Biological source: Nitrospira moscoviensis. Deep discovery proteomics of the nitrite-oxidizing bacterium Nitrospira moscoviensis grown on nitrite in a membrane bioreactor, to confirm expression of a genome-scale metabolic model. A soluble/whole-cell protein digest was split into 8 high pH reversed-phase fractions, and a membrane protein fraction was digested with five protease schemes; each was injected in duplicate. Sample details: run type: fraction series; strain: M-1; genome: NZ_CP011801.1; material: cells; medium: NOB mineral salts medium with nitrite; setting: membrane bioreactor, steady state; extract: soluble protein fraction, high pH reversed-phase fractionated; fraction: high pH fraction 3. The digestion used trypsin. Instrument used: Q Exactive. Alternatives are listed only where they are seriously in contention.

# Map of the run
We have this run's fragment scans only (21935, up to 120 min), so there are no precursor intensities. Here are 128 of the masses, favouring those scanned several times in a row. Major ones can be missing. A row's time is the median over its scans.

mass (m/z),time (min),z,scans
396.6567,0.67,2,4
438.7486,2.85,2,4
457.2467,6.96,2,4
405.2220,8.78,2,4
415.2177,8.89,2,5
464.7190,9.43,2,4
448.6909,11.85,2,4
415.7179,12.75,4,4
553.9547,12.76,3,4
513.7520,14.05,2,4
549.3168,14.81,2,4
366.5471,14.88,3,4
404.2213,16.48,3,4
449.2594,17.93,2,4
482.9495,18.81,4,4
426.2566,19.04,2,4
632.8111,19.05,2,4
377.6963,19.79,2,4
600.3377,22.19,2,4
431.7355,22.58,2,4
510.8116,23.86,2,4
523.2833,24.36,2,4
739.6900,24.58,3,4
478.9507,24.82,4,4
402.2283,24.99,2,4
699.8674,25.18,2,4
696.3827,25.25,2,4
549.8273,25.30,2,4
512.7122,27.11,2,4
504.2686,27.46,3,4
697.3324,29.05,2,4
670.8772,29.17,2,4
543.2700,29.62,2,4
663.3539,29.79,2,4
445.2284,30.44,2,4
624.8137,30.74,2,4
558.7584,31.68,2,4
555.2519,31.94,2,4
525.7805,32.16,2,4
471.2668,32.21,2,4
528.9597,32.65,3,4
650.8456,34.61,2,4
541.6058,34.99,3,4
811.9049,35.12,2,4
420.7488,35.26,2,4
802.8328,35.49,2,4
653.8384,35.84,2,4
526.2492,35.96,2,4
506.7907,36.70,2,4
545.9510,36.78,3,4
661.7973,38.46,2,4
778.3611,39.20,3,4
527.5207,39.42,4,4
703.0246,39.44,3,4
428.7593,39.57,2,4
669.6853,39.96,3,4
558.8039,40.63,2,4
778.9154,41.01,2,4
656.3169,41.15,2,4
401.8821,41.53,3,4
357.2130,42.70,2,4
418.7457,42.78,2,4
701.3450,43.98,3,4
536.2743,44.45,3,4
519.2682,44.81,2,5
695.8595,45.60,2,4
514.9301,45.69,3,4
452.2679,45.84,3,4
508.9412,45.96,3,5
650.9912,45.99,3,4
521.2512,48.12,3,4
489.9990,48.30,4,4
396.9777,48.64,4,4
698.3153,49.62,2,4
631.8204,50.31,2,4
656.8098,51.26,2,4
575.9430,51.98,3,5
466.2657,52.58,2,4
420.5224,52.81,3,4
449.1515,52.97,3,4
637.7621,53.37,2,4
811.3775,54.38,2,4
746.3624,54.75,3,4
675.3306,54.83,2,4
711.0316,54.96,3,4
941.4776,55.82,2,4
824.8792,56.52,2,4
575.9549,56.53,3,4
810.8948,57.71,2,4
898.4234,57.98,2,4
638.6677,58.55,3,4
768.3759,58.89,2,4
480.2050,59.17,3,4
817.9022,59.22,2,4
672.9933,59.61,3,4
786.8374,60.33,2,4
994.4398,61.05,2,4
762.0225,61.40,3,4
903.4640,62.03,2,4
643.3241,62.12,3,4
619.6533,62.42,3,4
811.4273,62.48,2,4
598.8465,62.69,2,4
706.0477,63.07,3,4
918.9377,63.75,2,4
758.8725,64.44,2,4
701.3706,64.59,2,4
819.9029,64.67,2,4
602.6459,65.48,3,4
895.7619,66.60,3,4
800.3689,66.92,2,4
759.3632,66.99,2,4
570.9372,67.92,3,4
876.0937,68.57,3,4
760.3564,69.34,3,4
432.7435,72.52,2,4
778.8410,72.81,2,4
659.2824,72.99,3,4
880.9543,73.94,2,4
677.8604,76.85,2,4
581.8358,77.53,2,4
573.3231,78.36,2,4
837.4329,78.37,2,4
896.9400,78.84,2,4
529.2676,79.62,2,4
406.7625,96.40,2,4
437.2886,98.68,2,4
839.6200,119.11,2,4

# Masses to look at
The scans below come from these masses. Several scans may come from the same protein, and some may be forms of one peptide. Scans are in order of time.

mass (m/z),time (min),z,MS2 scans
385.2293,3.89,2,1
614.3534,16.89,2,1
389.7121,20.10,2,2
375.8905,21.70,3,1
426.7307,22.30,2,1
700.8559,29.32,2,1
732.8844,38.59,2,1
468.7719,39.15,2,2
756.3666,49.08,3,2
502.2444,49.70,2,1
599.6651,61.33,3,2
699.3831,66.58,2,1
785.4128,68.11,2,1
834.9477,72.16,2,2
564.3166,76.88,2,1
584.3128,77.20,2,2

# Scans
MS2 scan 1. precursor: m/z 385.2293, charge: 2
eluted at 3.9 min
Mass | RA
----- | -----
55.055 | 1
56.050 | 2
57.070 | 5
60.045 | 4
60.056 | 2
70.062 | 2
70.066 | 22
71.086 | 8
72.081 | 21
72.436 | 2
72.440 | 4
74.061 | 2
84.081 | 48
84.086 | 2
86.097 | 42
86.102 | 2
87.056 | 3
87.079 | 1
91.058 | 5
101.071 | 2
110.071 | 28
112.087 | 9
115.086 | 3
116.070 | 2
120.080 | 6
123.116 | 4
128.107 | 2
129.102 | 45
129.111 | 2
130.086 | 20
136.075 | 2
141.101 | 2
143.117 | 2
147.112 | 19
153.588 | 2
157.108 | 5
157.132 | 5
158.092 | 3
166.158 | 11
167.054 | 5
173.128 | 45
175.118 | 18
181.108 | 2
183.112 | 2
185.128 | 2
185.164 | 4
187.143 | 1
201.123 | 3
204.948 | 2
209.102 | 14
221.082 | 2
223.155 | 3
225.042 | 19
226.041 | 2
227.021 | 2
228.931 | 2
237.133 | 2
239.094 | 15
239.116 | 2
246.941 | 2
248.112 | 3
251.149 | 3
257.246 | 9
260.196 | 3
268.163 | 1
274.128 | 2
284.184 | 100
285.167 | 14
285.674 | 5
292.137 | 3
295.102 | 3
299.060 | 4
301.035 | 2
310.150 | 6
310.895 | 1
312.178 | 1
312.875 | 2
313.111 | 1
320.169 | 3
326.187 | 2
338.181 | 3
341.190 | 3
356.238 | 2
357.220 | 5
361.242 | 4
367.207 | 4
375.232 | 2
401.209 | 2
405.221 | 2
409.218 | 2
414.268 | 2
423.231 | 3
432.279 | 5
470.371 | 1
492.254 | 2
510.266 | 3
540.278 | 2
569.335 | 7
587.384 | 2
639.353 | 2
Candidates, best first:
#1 SIHATLK, high
From: Uncharacterized protein (NITMOv2_4834, A0A0K2GKQ2)
Peaks accounted for: 84.081 = immonium K-NH3 | 173.128 = a2 | 129.102 = y1-H2O | 86.097 = immonium L/I | 110.071 = immonium H | 130.086 = y1-NH3 | 147.112 = y1 | 569.335 = y5 | 310.150 = int(HAT) | 432.279 = y4 | 361.242 = y3 | 60.045 = a1 | 338.181 = b3 | 201.123 = b2 | 320.169 = b3-H2O | 510.266 = b5 | 260.196 = y2 | 423.231 = int(IHAT) | 292.137 = int(HAT-H2O) | 409.218 = b4 | 414.268 = y4-H2O | 492.254 = b5-H2O | 183.112 = b2-H2O | 74.061 = immonium T | 312.178 = b6++

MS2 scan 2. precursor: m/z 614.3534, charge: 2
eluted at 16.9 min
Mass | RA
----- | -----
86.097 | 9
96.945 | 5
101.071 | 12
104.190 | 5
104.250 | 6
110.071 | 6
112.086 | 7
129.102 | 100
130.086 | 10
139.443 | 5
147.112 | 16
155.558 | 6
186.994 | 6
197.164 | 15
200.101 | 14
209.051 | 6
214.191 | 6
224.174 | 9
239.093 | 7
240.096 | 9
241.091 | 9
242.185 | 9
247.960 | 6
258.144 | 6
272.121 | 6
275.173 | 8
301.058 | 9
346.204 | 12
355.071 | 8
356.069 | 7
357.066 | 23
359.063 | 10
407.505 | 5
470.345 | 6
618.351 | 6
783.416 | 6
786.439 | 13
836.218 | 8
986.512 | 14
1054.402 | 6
Candidates, best first:
#1 KIAEAAQAVAQK, fairly high
From: Putative Outer membrane chaperone Skp (NITMOv2_3538, A0A0K2GG53)
Peaks accounted for: 129.102 = y1-H2O | 147.112 = y1 | 986.512 = y10 | 786.439 = y8 | 346.204 = y3 | 101.071 = immonium Q | 130.086 = y1-NH3 | 224.174 = b2-H2O | 242.185 = b2 | 86.097 = immonium L/I | 275.173 = y2 | 783.416 = b8 | 258.144 = y2-NH3 | 272.121 = int(AEA) | 214.191 = a2

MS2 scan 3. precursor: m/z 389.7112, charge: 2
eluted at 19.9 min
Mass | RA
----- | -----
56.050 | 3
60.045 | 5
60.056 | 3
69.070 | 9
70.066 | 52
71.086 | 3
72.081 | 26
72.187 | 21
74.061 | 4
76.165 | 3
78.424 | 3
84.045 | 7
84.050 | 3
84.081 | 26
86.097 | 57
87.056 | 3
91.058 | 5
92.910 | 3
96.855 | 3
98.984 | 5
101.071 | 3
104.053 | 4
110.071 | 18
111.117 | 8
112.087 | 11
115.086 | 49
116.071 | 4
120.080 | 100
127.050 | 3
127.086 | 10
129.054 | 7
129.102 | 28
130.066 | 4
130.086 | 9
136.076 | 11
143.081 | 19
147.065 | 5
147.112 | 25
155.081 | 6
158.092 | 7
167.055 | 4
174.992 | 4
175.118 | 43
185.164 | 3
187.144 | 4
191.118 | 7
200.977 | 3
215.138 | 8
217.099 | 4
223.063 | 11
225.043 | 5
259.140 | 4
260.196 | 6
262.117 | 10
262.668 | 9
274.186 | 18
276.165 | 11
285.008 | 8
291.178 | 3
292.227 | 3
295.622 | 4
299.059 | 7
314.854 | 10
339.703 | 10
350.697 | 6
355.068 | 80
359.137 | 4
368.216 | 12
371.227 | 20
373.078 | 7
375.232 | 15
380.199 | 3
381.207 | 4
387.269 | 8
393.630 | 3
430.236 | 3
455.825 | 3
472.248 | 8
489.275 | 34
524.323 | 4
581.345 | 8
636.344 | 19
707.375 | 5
Candidates, best first:
#1 AAFNVTR, high
From: Uncharacterized protein (NITMOv2_4834, A0A0K2GKQ2)
Peaks accounted for: 120.080 = immonium F | 115.086 = a2 | 175.118 = y1 | 489.275 = y4 | 72.081 = immonium V | 143.081 = b2 | 636.344 = y5 | 375.232 = y3 | 276.165 = y2 | 112.087 = immonium R-NH3 | 472.248 = y4-NH3 | 158.092 = y1-NH3 | 707.375 = y6 | 259.140 = y2-NH3 | 74.061 = immonium T | 87.056 = immonium N

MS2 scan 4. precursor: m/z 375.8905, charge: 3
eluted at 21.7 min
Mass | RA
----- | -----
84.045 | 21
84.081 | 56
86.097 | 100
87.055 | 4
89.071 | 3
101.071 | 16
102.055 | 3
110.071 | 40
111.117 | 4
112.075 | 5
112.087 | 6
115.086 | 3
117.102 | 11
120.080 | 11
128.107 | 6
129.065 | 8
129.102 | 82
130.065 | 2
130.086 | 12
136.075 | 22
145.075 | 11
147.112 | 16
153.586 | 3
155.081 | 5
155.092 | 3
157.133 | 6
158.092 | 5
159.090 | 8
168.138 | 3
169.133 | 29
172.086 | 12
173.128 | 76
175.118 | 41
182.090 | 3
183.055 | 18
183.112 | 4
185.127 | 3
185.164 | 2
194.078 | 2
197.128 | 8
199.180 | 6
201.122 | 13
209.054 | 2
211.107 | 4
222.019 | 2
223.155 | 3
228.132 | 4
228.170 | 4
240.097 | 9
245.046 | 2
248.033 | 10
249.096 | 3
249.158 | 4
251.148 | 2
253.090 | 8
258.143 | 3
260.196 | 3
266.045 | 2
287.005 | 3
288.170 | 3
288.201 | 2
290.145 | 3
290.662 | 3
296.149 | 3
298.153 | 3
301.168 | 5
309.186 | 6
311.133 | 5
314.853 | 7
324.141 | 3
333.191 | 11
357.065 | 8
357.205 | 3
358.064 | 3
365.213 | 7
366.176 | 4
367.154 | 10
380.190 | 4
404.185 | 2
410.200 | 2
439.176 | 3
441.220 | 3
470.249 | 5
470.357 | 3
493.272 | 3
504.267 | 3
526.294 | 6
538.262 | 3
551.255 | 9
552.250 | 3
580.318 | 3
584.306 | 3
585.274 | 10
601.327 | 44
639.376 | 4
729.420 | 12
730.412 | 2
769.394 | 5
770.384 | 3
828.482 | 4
Candidates, best first:
#1 TVPVKPESLR, high
From: Uncharacterized protein (NITMOv2_4834, A0A0K2GKQ2)
Peaks accounted for: 86.097 = immonium L/I | 173.128 = a2 | 84.081 = immonium K-NH3 | 601.327 = y5 | 175.118 = y1 | 84.045 = immonium E-H2O | 201.122 = b2 | 729.420 = y6 | 365.213 = y6++ | 112.087 = immonium R-NH3 | 309.186 = y8+++ | 301.168 = y5++ | 158.092 = y1-NH3 | 183.112 = b2-H2O | 828.482 = y7 | 102.055 = immonium E | 584.306 = y5-NH3 | 288.201 = y2

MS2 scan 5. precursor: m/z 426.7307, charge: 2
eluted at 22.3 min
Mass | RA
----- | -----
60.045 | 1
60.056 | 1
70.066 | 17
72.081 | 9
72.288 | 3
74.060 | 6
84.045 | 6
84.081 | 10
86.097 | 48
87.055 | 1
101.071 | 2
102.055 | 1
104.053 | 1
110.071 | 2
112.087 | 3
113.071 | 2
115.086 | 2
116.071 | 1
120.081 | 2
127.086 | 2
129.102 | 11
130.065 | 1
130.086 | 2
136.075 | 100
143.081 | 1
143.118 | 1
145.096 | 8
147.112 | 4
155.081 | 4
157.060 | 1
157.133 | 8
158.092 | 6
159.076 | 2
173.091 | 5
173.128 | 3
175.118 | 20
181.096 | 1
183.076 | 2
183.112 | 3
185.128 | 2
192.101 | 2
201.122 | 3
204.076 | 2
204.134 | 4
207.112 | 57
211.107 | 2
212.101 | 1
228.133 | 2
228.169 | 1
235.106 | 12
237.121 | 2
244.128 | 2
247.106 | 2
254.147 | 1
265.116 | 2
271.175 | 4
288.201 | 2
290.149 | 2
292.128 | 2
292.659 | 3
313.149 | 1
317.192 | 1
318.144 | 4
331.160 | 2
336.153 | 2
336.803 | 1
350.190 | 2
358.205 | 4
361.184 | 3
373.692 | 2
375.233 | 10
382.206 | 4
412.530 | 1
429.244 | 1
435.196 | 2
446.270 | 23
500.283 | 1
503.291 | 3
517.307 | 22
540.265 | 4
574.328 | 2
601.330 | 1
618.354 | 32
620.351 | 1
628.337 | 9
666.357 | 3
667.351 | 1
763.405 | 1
Candidates, best first:
#1 AYTAASLR, high
From: Heme-binding protein (NITMOv2_0998, A0A0K2G927)
Peaks accounted for: 136.075 = immonium Y | 207.112 = a2 | 86.097 = immonium L/I | 618.354 = y6 | 446.270 = y4 | 517.307 = y5 | 175.118 = y1 | 235.106 = b2 | 375.233 = y3 | 145.096 = int(TA-CO) | 74.060 = immonium T | 158.092 = y1-NH3 | 173.091 = int(TA) | 318.144 = b3-H2O | 382.206 = y7-H2O++ | 358.205 = y3-NH3 | 271.175 = y2-NH3 | 155.081 = int(TA-H2O) | 183.112 = int(SL-H2O) | 112.087 = immonium R-NH3 | 201.122 = int(SL) | 173.128 = int(SL-CO) | 115.086 = int(AA-CO) | 288.201 = y2 | 336.153 = b3 | 237.121 = int(YT-CO) | 244.128 = int(TAA) | 331.160 = int(TAAS) | 159.076 = int(AS) | 265.116 = int(YT) | 247.106 = int(YT-H2O) | 429.244 = y4-NH3 | 763.405 = y7-H2O | 500.283 = y5-NH3 | 601.330 = y6-NH3 | 60.045 = immonium S | 143.081 = int(AA)

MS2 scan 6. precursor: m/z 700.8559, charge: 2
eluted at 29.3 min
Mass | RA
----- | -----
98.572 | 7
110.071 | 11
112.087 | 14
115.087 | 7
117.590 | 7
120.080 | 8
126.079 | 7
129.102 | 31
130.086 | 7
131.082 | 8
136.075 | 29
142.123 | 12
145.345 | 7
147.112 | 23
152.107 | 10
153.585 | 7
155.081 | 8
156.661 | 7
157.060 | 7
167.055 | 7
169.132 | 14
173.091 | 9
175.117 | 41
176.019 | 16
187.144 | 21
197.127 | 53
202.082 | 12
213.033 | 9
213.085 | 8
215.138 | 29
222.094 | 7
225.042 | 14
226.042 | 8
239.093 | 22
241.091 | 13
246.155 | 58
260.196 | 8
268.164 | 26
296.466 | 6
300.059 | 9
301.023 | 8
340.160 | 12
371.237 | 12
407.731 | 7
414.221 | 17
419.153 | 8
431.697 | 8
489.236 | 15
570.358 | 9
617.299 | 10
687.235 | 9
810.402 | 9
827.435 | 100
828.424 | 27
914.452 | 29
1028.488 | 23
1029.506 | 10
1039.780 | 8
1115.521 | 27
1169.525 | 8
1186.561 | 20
Candidates, best first:
#1 LTASNSPLQQDAR, high
From: PqiB family protein (NITMOv2_4701, A0A0K2GJE9)
Peaks accounted for: 827.435 = y7 | 246.155 = y2 | 197.127 = b2-H2O | 175.117 = y1 | 215.138 = b2 | 268.164 = b3-H2O | 187.144 = a2 | 1186.561 = y11 | 414.221 = y7++ | 489.236 = y4 | 112.087 = immonium R-NH3 | 202.082 = int(SN) | 617.299 = y5 | 173.091 = int(TA) | 810.402 = y7-NH3 | 155.081 = int(TA-H2O)

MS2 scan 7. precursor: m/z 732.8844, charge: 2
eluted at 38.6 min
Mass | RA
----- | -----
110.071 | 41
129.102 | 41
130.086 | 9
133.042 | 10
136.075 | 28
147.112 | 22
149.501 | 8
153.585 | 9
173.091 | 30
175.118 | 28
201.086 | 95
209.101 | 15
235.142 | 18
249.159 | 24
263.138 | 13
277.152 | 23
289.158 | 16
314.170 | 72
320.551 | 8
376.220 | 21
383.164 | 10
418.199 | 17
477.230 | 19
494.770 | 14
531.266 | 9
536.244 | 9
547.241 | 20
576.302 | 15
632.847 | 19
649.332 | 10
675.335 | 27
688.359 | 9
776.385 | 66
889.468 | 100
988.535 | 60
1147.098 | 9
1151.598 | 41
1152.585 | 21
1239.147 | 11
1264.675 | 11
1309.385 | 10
Candidates, best first:
#1 AEIYVLTKEEGGR, high
From: Elongation factor Tu (tufB, A0A0K2G9S8)
Peaks accounted for: 889.468 = y8 | 201.086 = b2 | 314.170 = b3 | 776.385 = y7 | 988.535 = y9 | 1151.598 = y10 | 173.091 = a2 | 136.075 = immonium Y | 175.118 = y1 | 675.335 = y6 | 249.159 = int(IY-CO) | 277.152 = int(IY) | 376.220 = int(IYV) | 547.241 = y5 | 477.230 = b4 | 632.847 = y11++ | 235.142 = int(YV-CO) | 418.199 = y4 | 289.158 = y3 | 576.302 = b5 | 494.770 = y9++ | 263.138 = int(YV) | 1264.675 = y11 | 688.359 = y12-H2O++

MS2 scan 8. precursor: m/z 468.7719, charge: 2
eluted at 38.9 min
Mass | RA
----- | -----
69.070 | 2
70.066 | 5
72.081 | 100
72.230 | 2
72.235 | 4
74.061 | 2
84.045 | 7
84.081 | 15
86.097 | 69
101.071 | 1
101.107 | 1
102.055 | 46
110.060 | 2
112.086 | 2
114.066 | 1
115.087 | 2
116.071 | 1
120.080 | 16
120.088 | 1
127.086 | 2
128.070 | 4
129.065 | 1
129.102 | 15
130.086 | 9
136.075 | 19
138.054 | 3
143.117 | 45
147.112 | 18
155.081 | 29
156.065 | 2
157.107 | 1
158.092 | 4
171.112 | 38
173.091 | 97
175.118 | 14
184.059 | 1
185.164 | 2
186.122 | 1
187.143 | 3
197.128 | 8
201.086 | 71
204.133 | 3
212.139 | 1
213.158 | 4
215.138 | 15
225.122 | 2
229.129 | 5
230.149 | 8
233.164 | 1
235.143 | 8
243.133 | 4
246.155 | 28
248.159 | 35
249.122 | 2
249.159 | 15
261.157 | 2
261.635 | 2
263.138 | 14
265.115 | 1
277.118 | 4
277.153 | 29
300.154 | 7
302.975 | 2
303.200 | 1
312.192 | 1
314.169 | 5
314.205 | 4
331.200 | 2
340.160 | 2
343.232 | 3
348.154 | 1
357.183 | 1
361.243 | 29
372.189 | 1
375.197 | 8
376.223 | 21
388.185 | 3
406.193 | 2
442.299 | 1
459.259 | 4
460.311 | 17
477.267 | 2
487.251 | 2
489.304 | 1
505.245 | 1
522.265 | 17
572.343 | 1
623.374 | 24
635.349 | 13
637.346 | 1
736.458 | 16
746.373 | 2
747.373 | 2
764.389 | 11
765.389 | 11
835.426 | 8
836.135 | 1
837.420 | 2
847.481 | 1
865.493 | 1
Relative to scan 7, the neutral mass is about 528.23 Da lighter. Shared peaks include that scan's b2 and b3. Moved by the same mass: that scan's y6 to 147.112 (y1 here), y7 to 248.159 (y2 here), y8 to 361.243 (y3 here), y9 to 460.311 (y4 here), y10 to 623.374 (y5 here).
Candidates, best first:
#1 AEIYVLTK, high
From: Elongation factor Tu (tufB, A0A0K2G9S8)
Peaks accounted for: 72.081 = immonium V | 173.091 = a2 | 201.086 = b2 | 86.097 = immonium L/I | 102.055 = immonium E | 248.159 = y2 | 361.243 = y3 | 277.153 = int(IY) | 623.374 = y5 | 376.223 = int(IYV) | 136.075 = immonium Y | 147.112 = y1 | 460.311 = y4 | 736.458 = y6 | 249.159 = int(IY-CO) | 129.102 = y1-H2O | 215.138 = int(LT) | 84.081 = immonium K-NH3 | 263.138 = int(YV) | 130.086 = y1-NH3 | 235.143 = int(YV-CO) | 197.128 = int(LT-H2O) | 230.149 = y2-H2O | 84.045 = immonium E-H2O | 314.169 = b3 | 243.133 = int(EI) | 213.158 = int(VL) | 314.205 = int(VLT) | 388.185 = int(EIY-H2O) | 187.143 = int(LT-CO) | 343.232 = y3-H2O | 477.267 = int(YVLT) | 185.164 = int(VL-CO) | 406.193 = int(EIY) | 74.061 = immonium T | 225.122 = int(EI-H2O) | 865.493 = y7 | 489.304 = int(IYVL) | 312.192 = y5++ | 847.481 = y7-H2O | 101.107 = immonium K | 442.299 = y4-H2O
Another precursor seems to contribute: VAELFEAR, 2+, precursor 467.75. Ions: 171.112 = b2 | 175.118 = y1 | 246.155 = y2 | 300.154 = b3 | 375.197 = y3 | 522.265 = y4 | 635.349 = y5 | 764.389 = y6 | 835.426 = y7

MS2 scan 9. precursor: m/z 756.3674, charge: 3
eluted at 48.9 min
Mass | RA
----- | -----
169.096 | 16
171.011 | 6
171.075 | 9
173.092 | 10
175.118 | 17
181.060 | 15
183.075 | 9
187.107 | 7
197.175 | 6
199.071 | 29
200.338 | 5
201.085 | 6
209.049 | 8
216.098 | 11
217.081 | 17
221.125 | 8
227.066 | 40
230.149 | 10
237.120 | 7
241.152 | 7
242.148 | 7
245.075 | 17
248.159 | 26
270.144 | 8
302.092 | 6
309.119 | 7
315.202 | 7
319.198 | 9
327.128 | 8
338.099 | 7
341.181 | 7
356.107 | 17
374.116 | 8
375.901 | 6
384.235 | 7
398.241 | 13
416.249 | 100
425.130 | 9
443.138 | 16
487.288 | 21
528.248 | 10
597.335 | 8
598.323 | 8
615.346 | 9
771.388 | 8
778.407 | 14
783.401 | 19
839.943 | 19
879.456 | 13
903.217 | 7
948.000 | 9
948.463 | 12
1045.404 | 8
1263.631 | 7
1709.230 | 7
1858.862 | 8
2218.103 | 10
Candidates, best first:
#1 EDESQLNRPATFTYQAPATK, high
From: Uncharacterized protein (NITMOv2_4834, A0A0K2GKQ2)
Peaks accounted for: 416.249 = y4 | 227.066 = b2-H2O | 248.159 = y2 | 487.288 = y5 | 783.401 = y14++ | 839.943 = y15++ | 245.075 = b2 | 217.081 = a2 | 356.107 = b3-H2O | 169.096 = int(PA) | 443.138 = b4-H2O | 778.407 = y7 | 879.456 = y8 | 398.241 = y4-H2O | 216.098 = int(SQ) | 173.092 = int(AT) | 230.149 = y2-H2O | 319.198 = y3 | 615.346 = y6 | 598.323 = y6-NH3 | 270.144 = int(PAT) | 597.335 = y6-H2O | 374.116 = b3 | 242.148 = int(QL) | 341.181 = int(APAT) | 384.235 = int(LNR)

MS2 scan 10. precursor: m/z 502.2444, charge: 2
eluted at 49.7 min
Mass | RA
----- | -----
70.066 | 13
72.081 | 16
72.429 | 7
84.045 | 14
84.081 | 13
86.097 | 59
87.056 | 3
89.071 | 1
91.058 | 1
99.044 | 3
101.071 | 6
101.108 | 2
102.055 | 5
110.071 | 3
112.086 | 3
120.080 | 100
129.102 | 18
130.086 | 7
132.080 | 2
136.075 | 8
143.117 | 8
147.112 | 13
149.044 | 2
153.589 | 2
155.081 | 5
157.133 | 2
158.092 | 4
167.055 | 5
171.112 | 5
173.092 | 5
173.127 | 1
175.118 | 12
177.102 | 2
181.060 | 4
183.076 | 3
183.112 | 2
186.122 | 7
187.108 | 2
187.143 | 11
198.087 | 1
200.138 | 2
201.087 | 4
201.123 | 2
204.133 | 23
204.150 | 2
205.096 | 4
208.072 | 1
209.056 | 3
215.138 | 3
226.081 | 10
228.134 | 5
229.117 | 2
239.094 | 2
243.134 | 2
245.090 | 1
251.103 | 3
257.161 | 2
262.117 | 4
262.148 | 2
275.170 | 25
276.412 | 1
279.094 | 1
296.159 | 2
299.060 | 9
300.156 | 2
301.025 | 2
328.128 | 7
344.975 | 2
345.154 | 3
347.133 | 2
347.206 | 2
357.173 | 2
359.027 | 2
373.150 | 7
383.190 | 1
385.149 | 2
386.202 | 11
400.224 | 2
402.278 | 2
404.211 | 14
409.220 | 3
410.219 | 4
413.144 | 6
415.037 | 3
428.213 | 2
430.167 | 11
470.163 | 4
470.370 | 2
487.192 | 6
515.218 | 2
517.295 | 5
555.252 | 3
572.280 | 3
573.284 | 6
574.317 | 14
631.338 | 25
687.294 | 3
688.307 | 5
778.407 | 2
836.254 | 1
Candidates, best first:
#1 [-17.0265]-QNFGGIEAGK, high
From: Outer membrane protein beta-barrel domain-containing protein (NITMOv2_0306, A0A0K2G798)
Peaks accounted for: 120.080 = immonium F | 86.097 = immonium L/I | 631.338 = y7 | 275.170 = y3 | 204.133 = y2 | 129.102 = y1-H2O | 84.045 = a1 | 404.211 = y4 | 574.317 = y6 | 84.081 = immonium K-NH3 | 147.112 = y1 | 430.167 = b4 | 386.202 = y4-H2O | 226.081 = b2 | 143.117 = int(GI-CO) | 186.122 = y2-H2O | 373.150 = b3 | 130.086 = y1-NH3 | 487.192 = b5 | 101.071 = immonium Q | 413.144 = b4-NH3 | 171.112 = int(GI) | 173.092 = int(EA-CO) | 228.134 = int(GGI) | 102.055 = immonium E | 517.295 = y5 | 205.096 = int(FG) | 470.163 = b5-NH3 | 201.087 = int(EA) | 262.117 = int(NF) | 215.138 = int(IE-CO) | 345.154 = a3 | 87.056 = immonium N | 209.056 = b2-NH3 | 183.076 = int(EA-H2O) | 257.161 = y3-H2O | 778.407 = y8 | 357.173 = int(GGIE) | 177.102 = int(FG-CO) | 187.108 = y2-NH3 | 243.134 = int(IE) | 101.108 = immonium K | 300.156 = int(GIE) | 198.087 = a2 | 208.072 = b2-H2O

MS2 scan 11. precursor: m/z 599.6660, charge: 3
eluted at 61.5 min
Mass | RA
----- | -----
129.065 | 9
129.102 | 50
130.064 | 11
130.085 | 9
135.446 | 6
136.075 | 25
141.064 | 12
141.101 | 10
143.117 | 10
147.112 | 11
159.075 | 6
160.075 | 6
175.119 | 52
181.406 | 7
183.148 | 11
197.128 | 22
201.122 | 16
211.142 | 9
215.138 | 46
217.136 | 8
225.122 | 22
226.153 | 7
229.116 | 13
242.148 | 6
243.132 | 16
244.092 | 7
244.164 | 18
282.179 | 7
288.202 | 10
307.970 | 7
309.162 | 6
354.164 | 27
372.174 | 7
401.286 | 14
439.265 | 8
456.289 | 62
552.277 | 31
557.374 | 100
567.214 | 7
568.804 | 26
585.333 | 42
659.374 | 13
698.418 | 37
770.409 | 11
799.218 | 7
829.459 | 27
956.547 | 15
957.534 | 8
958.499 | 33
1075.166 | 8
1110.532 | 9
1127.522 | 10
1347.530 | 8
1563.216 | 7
Candidates, best first:
#1 KVLDEGQAGDNIGVLLR, high
From: Elongation factor Tu (tufB, A0A0K2G9S8)
Peaks accounted for: 557.374 = y5 | 456.289 = b4 | 175.119 = y1 | 585.333 = b5 | 956.547 = y9 | 401.286 = y3 | 770.409 = b7 | 1127.522 = b11 | 288.202 = y2 | 211.142 = b2-NH3 | 244.092 = int(AGD)

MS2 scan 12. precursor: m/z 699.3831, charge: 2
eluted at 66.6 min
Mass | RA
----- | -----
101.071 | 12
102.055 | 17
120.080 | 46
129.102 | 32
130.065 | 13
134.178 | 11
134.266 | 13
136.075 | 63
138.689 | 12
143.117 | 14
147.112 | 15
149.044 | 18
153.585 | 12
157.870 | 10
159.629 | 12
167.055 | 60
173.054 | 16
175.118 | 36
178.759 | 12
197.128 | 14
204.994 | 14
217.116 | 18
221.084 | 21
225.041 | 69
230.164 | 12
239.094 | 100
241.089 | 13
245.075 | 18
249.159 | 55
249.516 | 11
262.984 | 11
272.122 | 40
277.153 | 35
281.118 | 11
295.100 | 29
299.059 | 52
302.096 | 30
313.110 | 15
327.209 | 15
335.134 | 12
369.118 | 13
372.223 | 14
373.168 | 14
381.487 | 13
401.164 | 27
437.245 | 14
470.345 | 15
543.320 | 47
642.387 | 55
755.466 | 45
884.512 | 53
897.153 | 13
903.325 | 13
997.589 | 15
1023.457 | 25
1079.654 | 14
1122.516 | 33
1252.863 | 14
Candidates, best first:
#1 VGDEIEIVGLRPT, high
From: Elongation factor Tu (tufB, A0A0K2G9S8)
Peaks accounted for: 642.387 = y6 | 884.512 = y8 | 543.320 = y5 | 755.466 = y7 | 272.122 = b3 | 129.102 = a2 | 302.096 = int(GDE) | 401.164 = b4 | 217.116 = y2 | 102.055 = y1-H2O | 327.209 = int(GLR) | 997.589 = y9 | 373.168 = a4

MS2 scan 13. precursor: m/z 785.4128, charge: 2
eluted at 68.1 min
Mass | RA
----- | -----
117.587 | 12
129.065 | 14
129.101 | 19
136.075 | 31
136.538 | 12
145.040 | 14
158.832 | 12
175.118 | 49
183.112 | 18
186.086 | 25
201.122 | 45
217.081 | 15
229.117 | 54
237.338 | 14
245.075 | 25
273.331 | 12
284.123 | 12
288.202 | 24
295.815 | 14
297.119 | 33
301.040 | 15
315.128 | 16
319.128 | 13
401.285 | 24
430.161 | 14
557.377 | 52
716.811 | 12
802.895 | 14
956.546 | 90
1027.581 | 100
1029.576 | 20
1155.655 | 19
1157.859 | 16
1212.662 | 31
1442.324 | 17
Against scan 11, the neutral mass is about 227.17 Da lighter. Shared peaks include that scan's y1, y2, y3, y5 and y9. Moved by the same mass: scan 11's b4 to 229.117 (b2 here).
Candidates, best first:
#1 LDEGQAGDNIGVLLR, high
From: Elongation factor Tu (tufB, A0A0K2G9S8)
Peaks accounted for: 1027.581 = y10 | 956.546 = y9 | 229.117 = b2 | 557.377 = y5 | 175.118 = y1 | 201.122 = a2 | 297.119 = int(EGQ-H2O) | 1212.662 = y12 | 186.086 = int(GQ) | 245.075 = int(DE) | 401.285 = y3 | 288.202 = y2 | 315.128 = int(EGQ) | 217.081 = int(DE-CO) | 129.065 = int(AG)

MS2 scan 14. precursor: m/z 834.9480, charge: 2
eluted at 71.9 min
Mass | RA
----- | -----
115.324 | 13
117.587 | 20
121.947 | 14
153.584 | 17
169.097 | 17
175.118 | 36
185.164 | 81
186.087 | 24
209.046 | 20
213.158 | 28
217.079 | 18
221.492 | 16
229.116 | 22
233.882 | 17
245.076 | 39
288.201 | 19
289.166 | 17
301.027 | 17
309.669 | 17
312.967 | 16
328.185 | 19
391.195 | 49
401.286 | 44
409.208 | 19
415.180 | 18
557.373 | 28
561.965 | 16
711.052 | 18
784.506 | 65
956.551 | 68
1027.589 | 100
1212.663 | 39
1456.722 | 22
Against scan 13, this peptide measures about 99.07 Da heavier. Shared peaks include that scan's y1, y2, y3, y5, y9, y10 and y12. Shifted by that mass: that scan's b2 to 328.185 (b3 here).
Candidates, best first:
#1 VLDEGQAGDNIGVLLR, high
From: Elongation factor Tu (tufB, A0A0K2G9S8)
Peaks accounted for: 1027.589 = y10 | 185.164 = a2 | 956.551 = y9 | 784.506 = y7 | 401.286 = y3 | 1212.663 = y12 | 245.076 = int(DE) | 175.118 = y1 | 213.158 = b2 | 557.373 = y5 | 186.087 = int(GQ) | 1456.722 = y14 | 229.116 = int(LD) | 288.201 = y2 | 328.185 = b3 | 415.180 = int(LDEG) | 217.079 = int(DE-CO)

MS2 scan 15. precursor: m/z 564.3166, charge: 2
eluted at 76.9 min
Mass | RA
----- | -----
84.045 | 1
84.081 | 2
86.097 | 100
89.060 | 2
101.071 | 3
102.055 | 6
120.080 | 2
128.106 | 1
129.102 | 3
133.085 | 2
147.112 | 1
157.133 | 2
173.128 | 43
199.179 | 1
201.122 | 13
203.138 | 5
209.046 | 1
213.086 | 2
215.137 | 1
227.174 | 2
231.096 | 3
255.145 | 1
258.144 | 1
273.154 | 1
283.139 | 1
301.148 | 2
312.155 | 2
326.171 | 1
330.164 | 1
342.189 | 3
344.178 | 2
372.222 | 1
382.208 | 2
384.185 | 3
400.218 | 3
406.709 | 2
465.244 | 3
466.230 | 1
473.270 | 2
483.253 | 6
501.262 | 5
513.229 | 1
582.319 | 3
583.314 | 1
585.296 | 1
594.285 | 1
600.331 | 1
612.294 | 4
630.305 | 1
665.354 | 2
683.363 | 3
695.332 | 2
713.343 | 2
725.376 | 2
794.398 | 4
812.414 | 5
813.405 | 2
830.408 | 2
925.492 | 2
Candidates, best first: unassigned

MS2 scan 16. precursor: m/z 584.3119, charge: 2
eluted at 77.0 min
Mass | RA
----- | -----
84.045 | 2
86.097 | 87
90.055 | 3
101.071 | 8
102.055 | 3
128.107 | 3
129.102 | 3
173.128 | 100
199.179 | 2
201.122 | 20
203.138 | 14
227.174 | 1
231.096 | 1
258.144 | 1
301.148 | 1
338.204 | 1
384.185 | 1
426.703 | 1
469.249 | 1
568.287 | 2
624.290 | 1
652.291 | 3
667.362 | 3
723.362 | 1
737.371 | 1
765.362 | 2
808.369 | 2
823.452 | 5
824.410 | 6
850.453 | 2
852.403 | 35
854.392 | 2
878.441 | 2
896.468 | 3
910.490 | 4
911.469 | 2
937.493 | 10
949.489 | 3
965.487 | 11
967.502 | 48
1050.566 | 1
Candidates, best first:
#1 TVGSGVVTEILA with a sodium ion in place of a proton (+21.982 Da); the site is not settled, fairly high
From: Elongation factor Tu (tufB, A0A0K2G9S8)
Peaks accounted for: 173.128 = a2 | 86.097 = immonium L/I | 967.502 = y10 | 852.403 = b9 | 201.122 = b2 | 203.138 = y2 | 965.487 = b10 | 937.493 = a10 | 824.410 = a9 | 823.452 = y8 | 910.490 = y9 | 949.489 = y10-H2O | 667.362 = y6 | 90.055 = y1 | 568.287 = y5 | 199.179 = int(IL-CO) | 227.174 = int(IL) | 384.185 = b5-H2O | 301.148 = int(VGSG) | 258.144 = b3

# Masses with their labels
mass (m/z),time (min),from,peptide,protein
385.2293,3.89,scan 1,SIHATLK,Uncharacterized protein (A0A0K2GKQ2)
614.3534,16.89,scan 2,KIAEAAQAVAQK,Putative Outer membrane chaperone Skp (A0A0K2GG53)
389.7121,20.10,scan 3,AAFNVTR,Uncharacterized protein (A0A0K2GKQ2)
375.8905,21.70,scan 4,TVPVKPESLR,Uncharacterized protein (A0A0K2GKQ2)
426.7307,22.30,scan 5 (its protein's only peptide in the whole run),AYTAASLR,Heme-binding protein (A0A0K2G927) (rests on one peptide)
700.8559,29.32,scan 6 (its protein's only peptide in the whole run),LTASNSPLQQDAR,PqiB family protein (A0A0K2GJE9) (rests on one peptide)
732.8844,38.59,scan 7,AEIYVLTKEEGGR,tufB
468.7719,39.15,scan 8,AEIYVLTK,tufB
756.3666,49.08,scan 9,EDESQLNRPATFTYQAPATK,Uncharacterized protein (A0A0K2GKQ2)
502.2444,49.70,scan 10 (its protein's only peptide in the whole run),[-17.0265]-QNFGGIEAGK,Outer membrane protein beta-barrel domain-containing protein (A0A0K2G798) (rests on one peptide)
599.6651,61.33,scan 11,KVLDEGQAGDNIGVLLR,tufB
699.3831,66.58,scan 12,VGDEIEIVGLRPT,tufB
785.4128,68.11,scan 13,LDEGQAGDNIGVLLR,tufB
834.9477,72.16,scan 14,VLDEGQAGDNIGVLLR,tufB
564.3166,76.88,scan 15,unlabelled,-
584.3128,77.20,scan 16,TVGSGVVTEILA + a sodium ion in place of a proton (+21.982 Da) (site open),tufB

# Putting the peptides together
- Scans 1, 3, 4 and 9: 4 peptides of Uncharacterized protein (NITMOv2_4834, A0A0K2GKQ2). These scans cover residues 81-90, 293-299, 458-477 and 654-660 of its 725 residues.
- Scans 7, 8, 11, 12, 13, 14 and 16: 7 peptides of Elongation factor Tu (tufB, A0A0K2G9S8). These scans cover residues 246-258, 271-287, 314-326 and 390-401 of its 401 residues.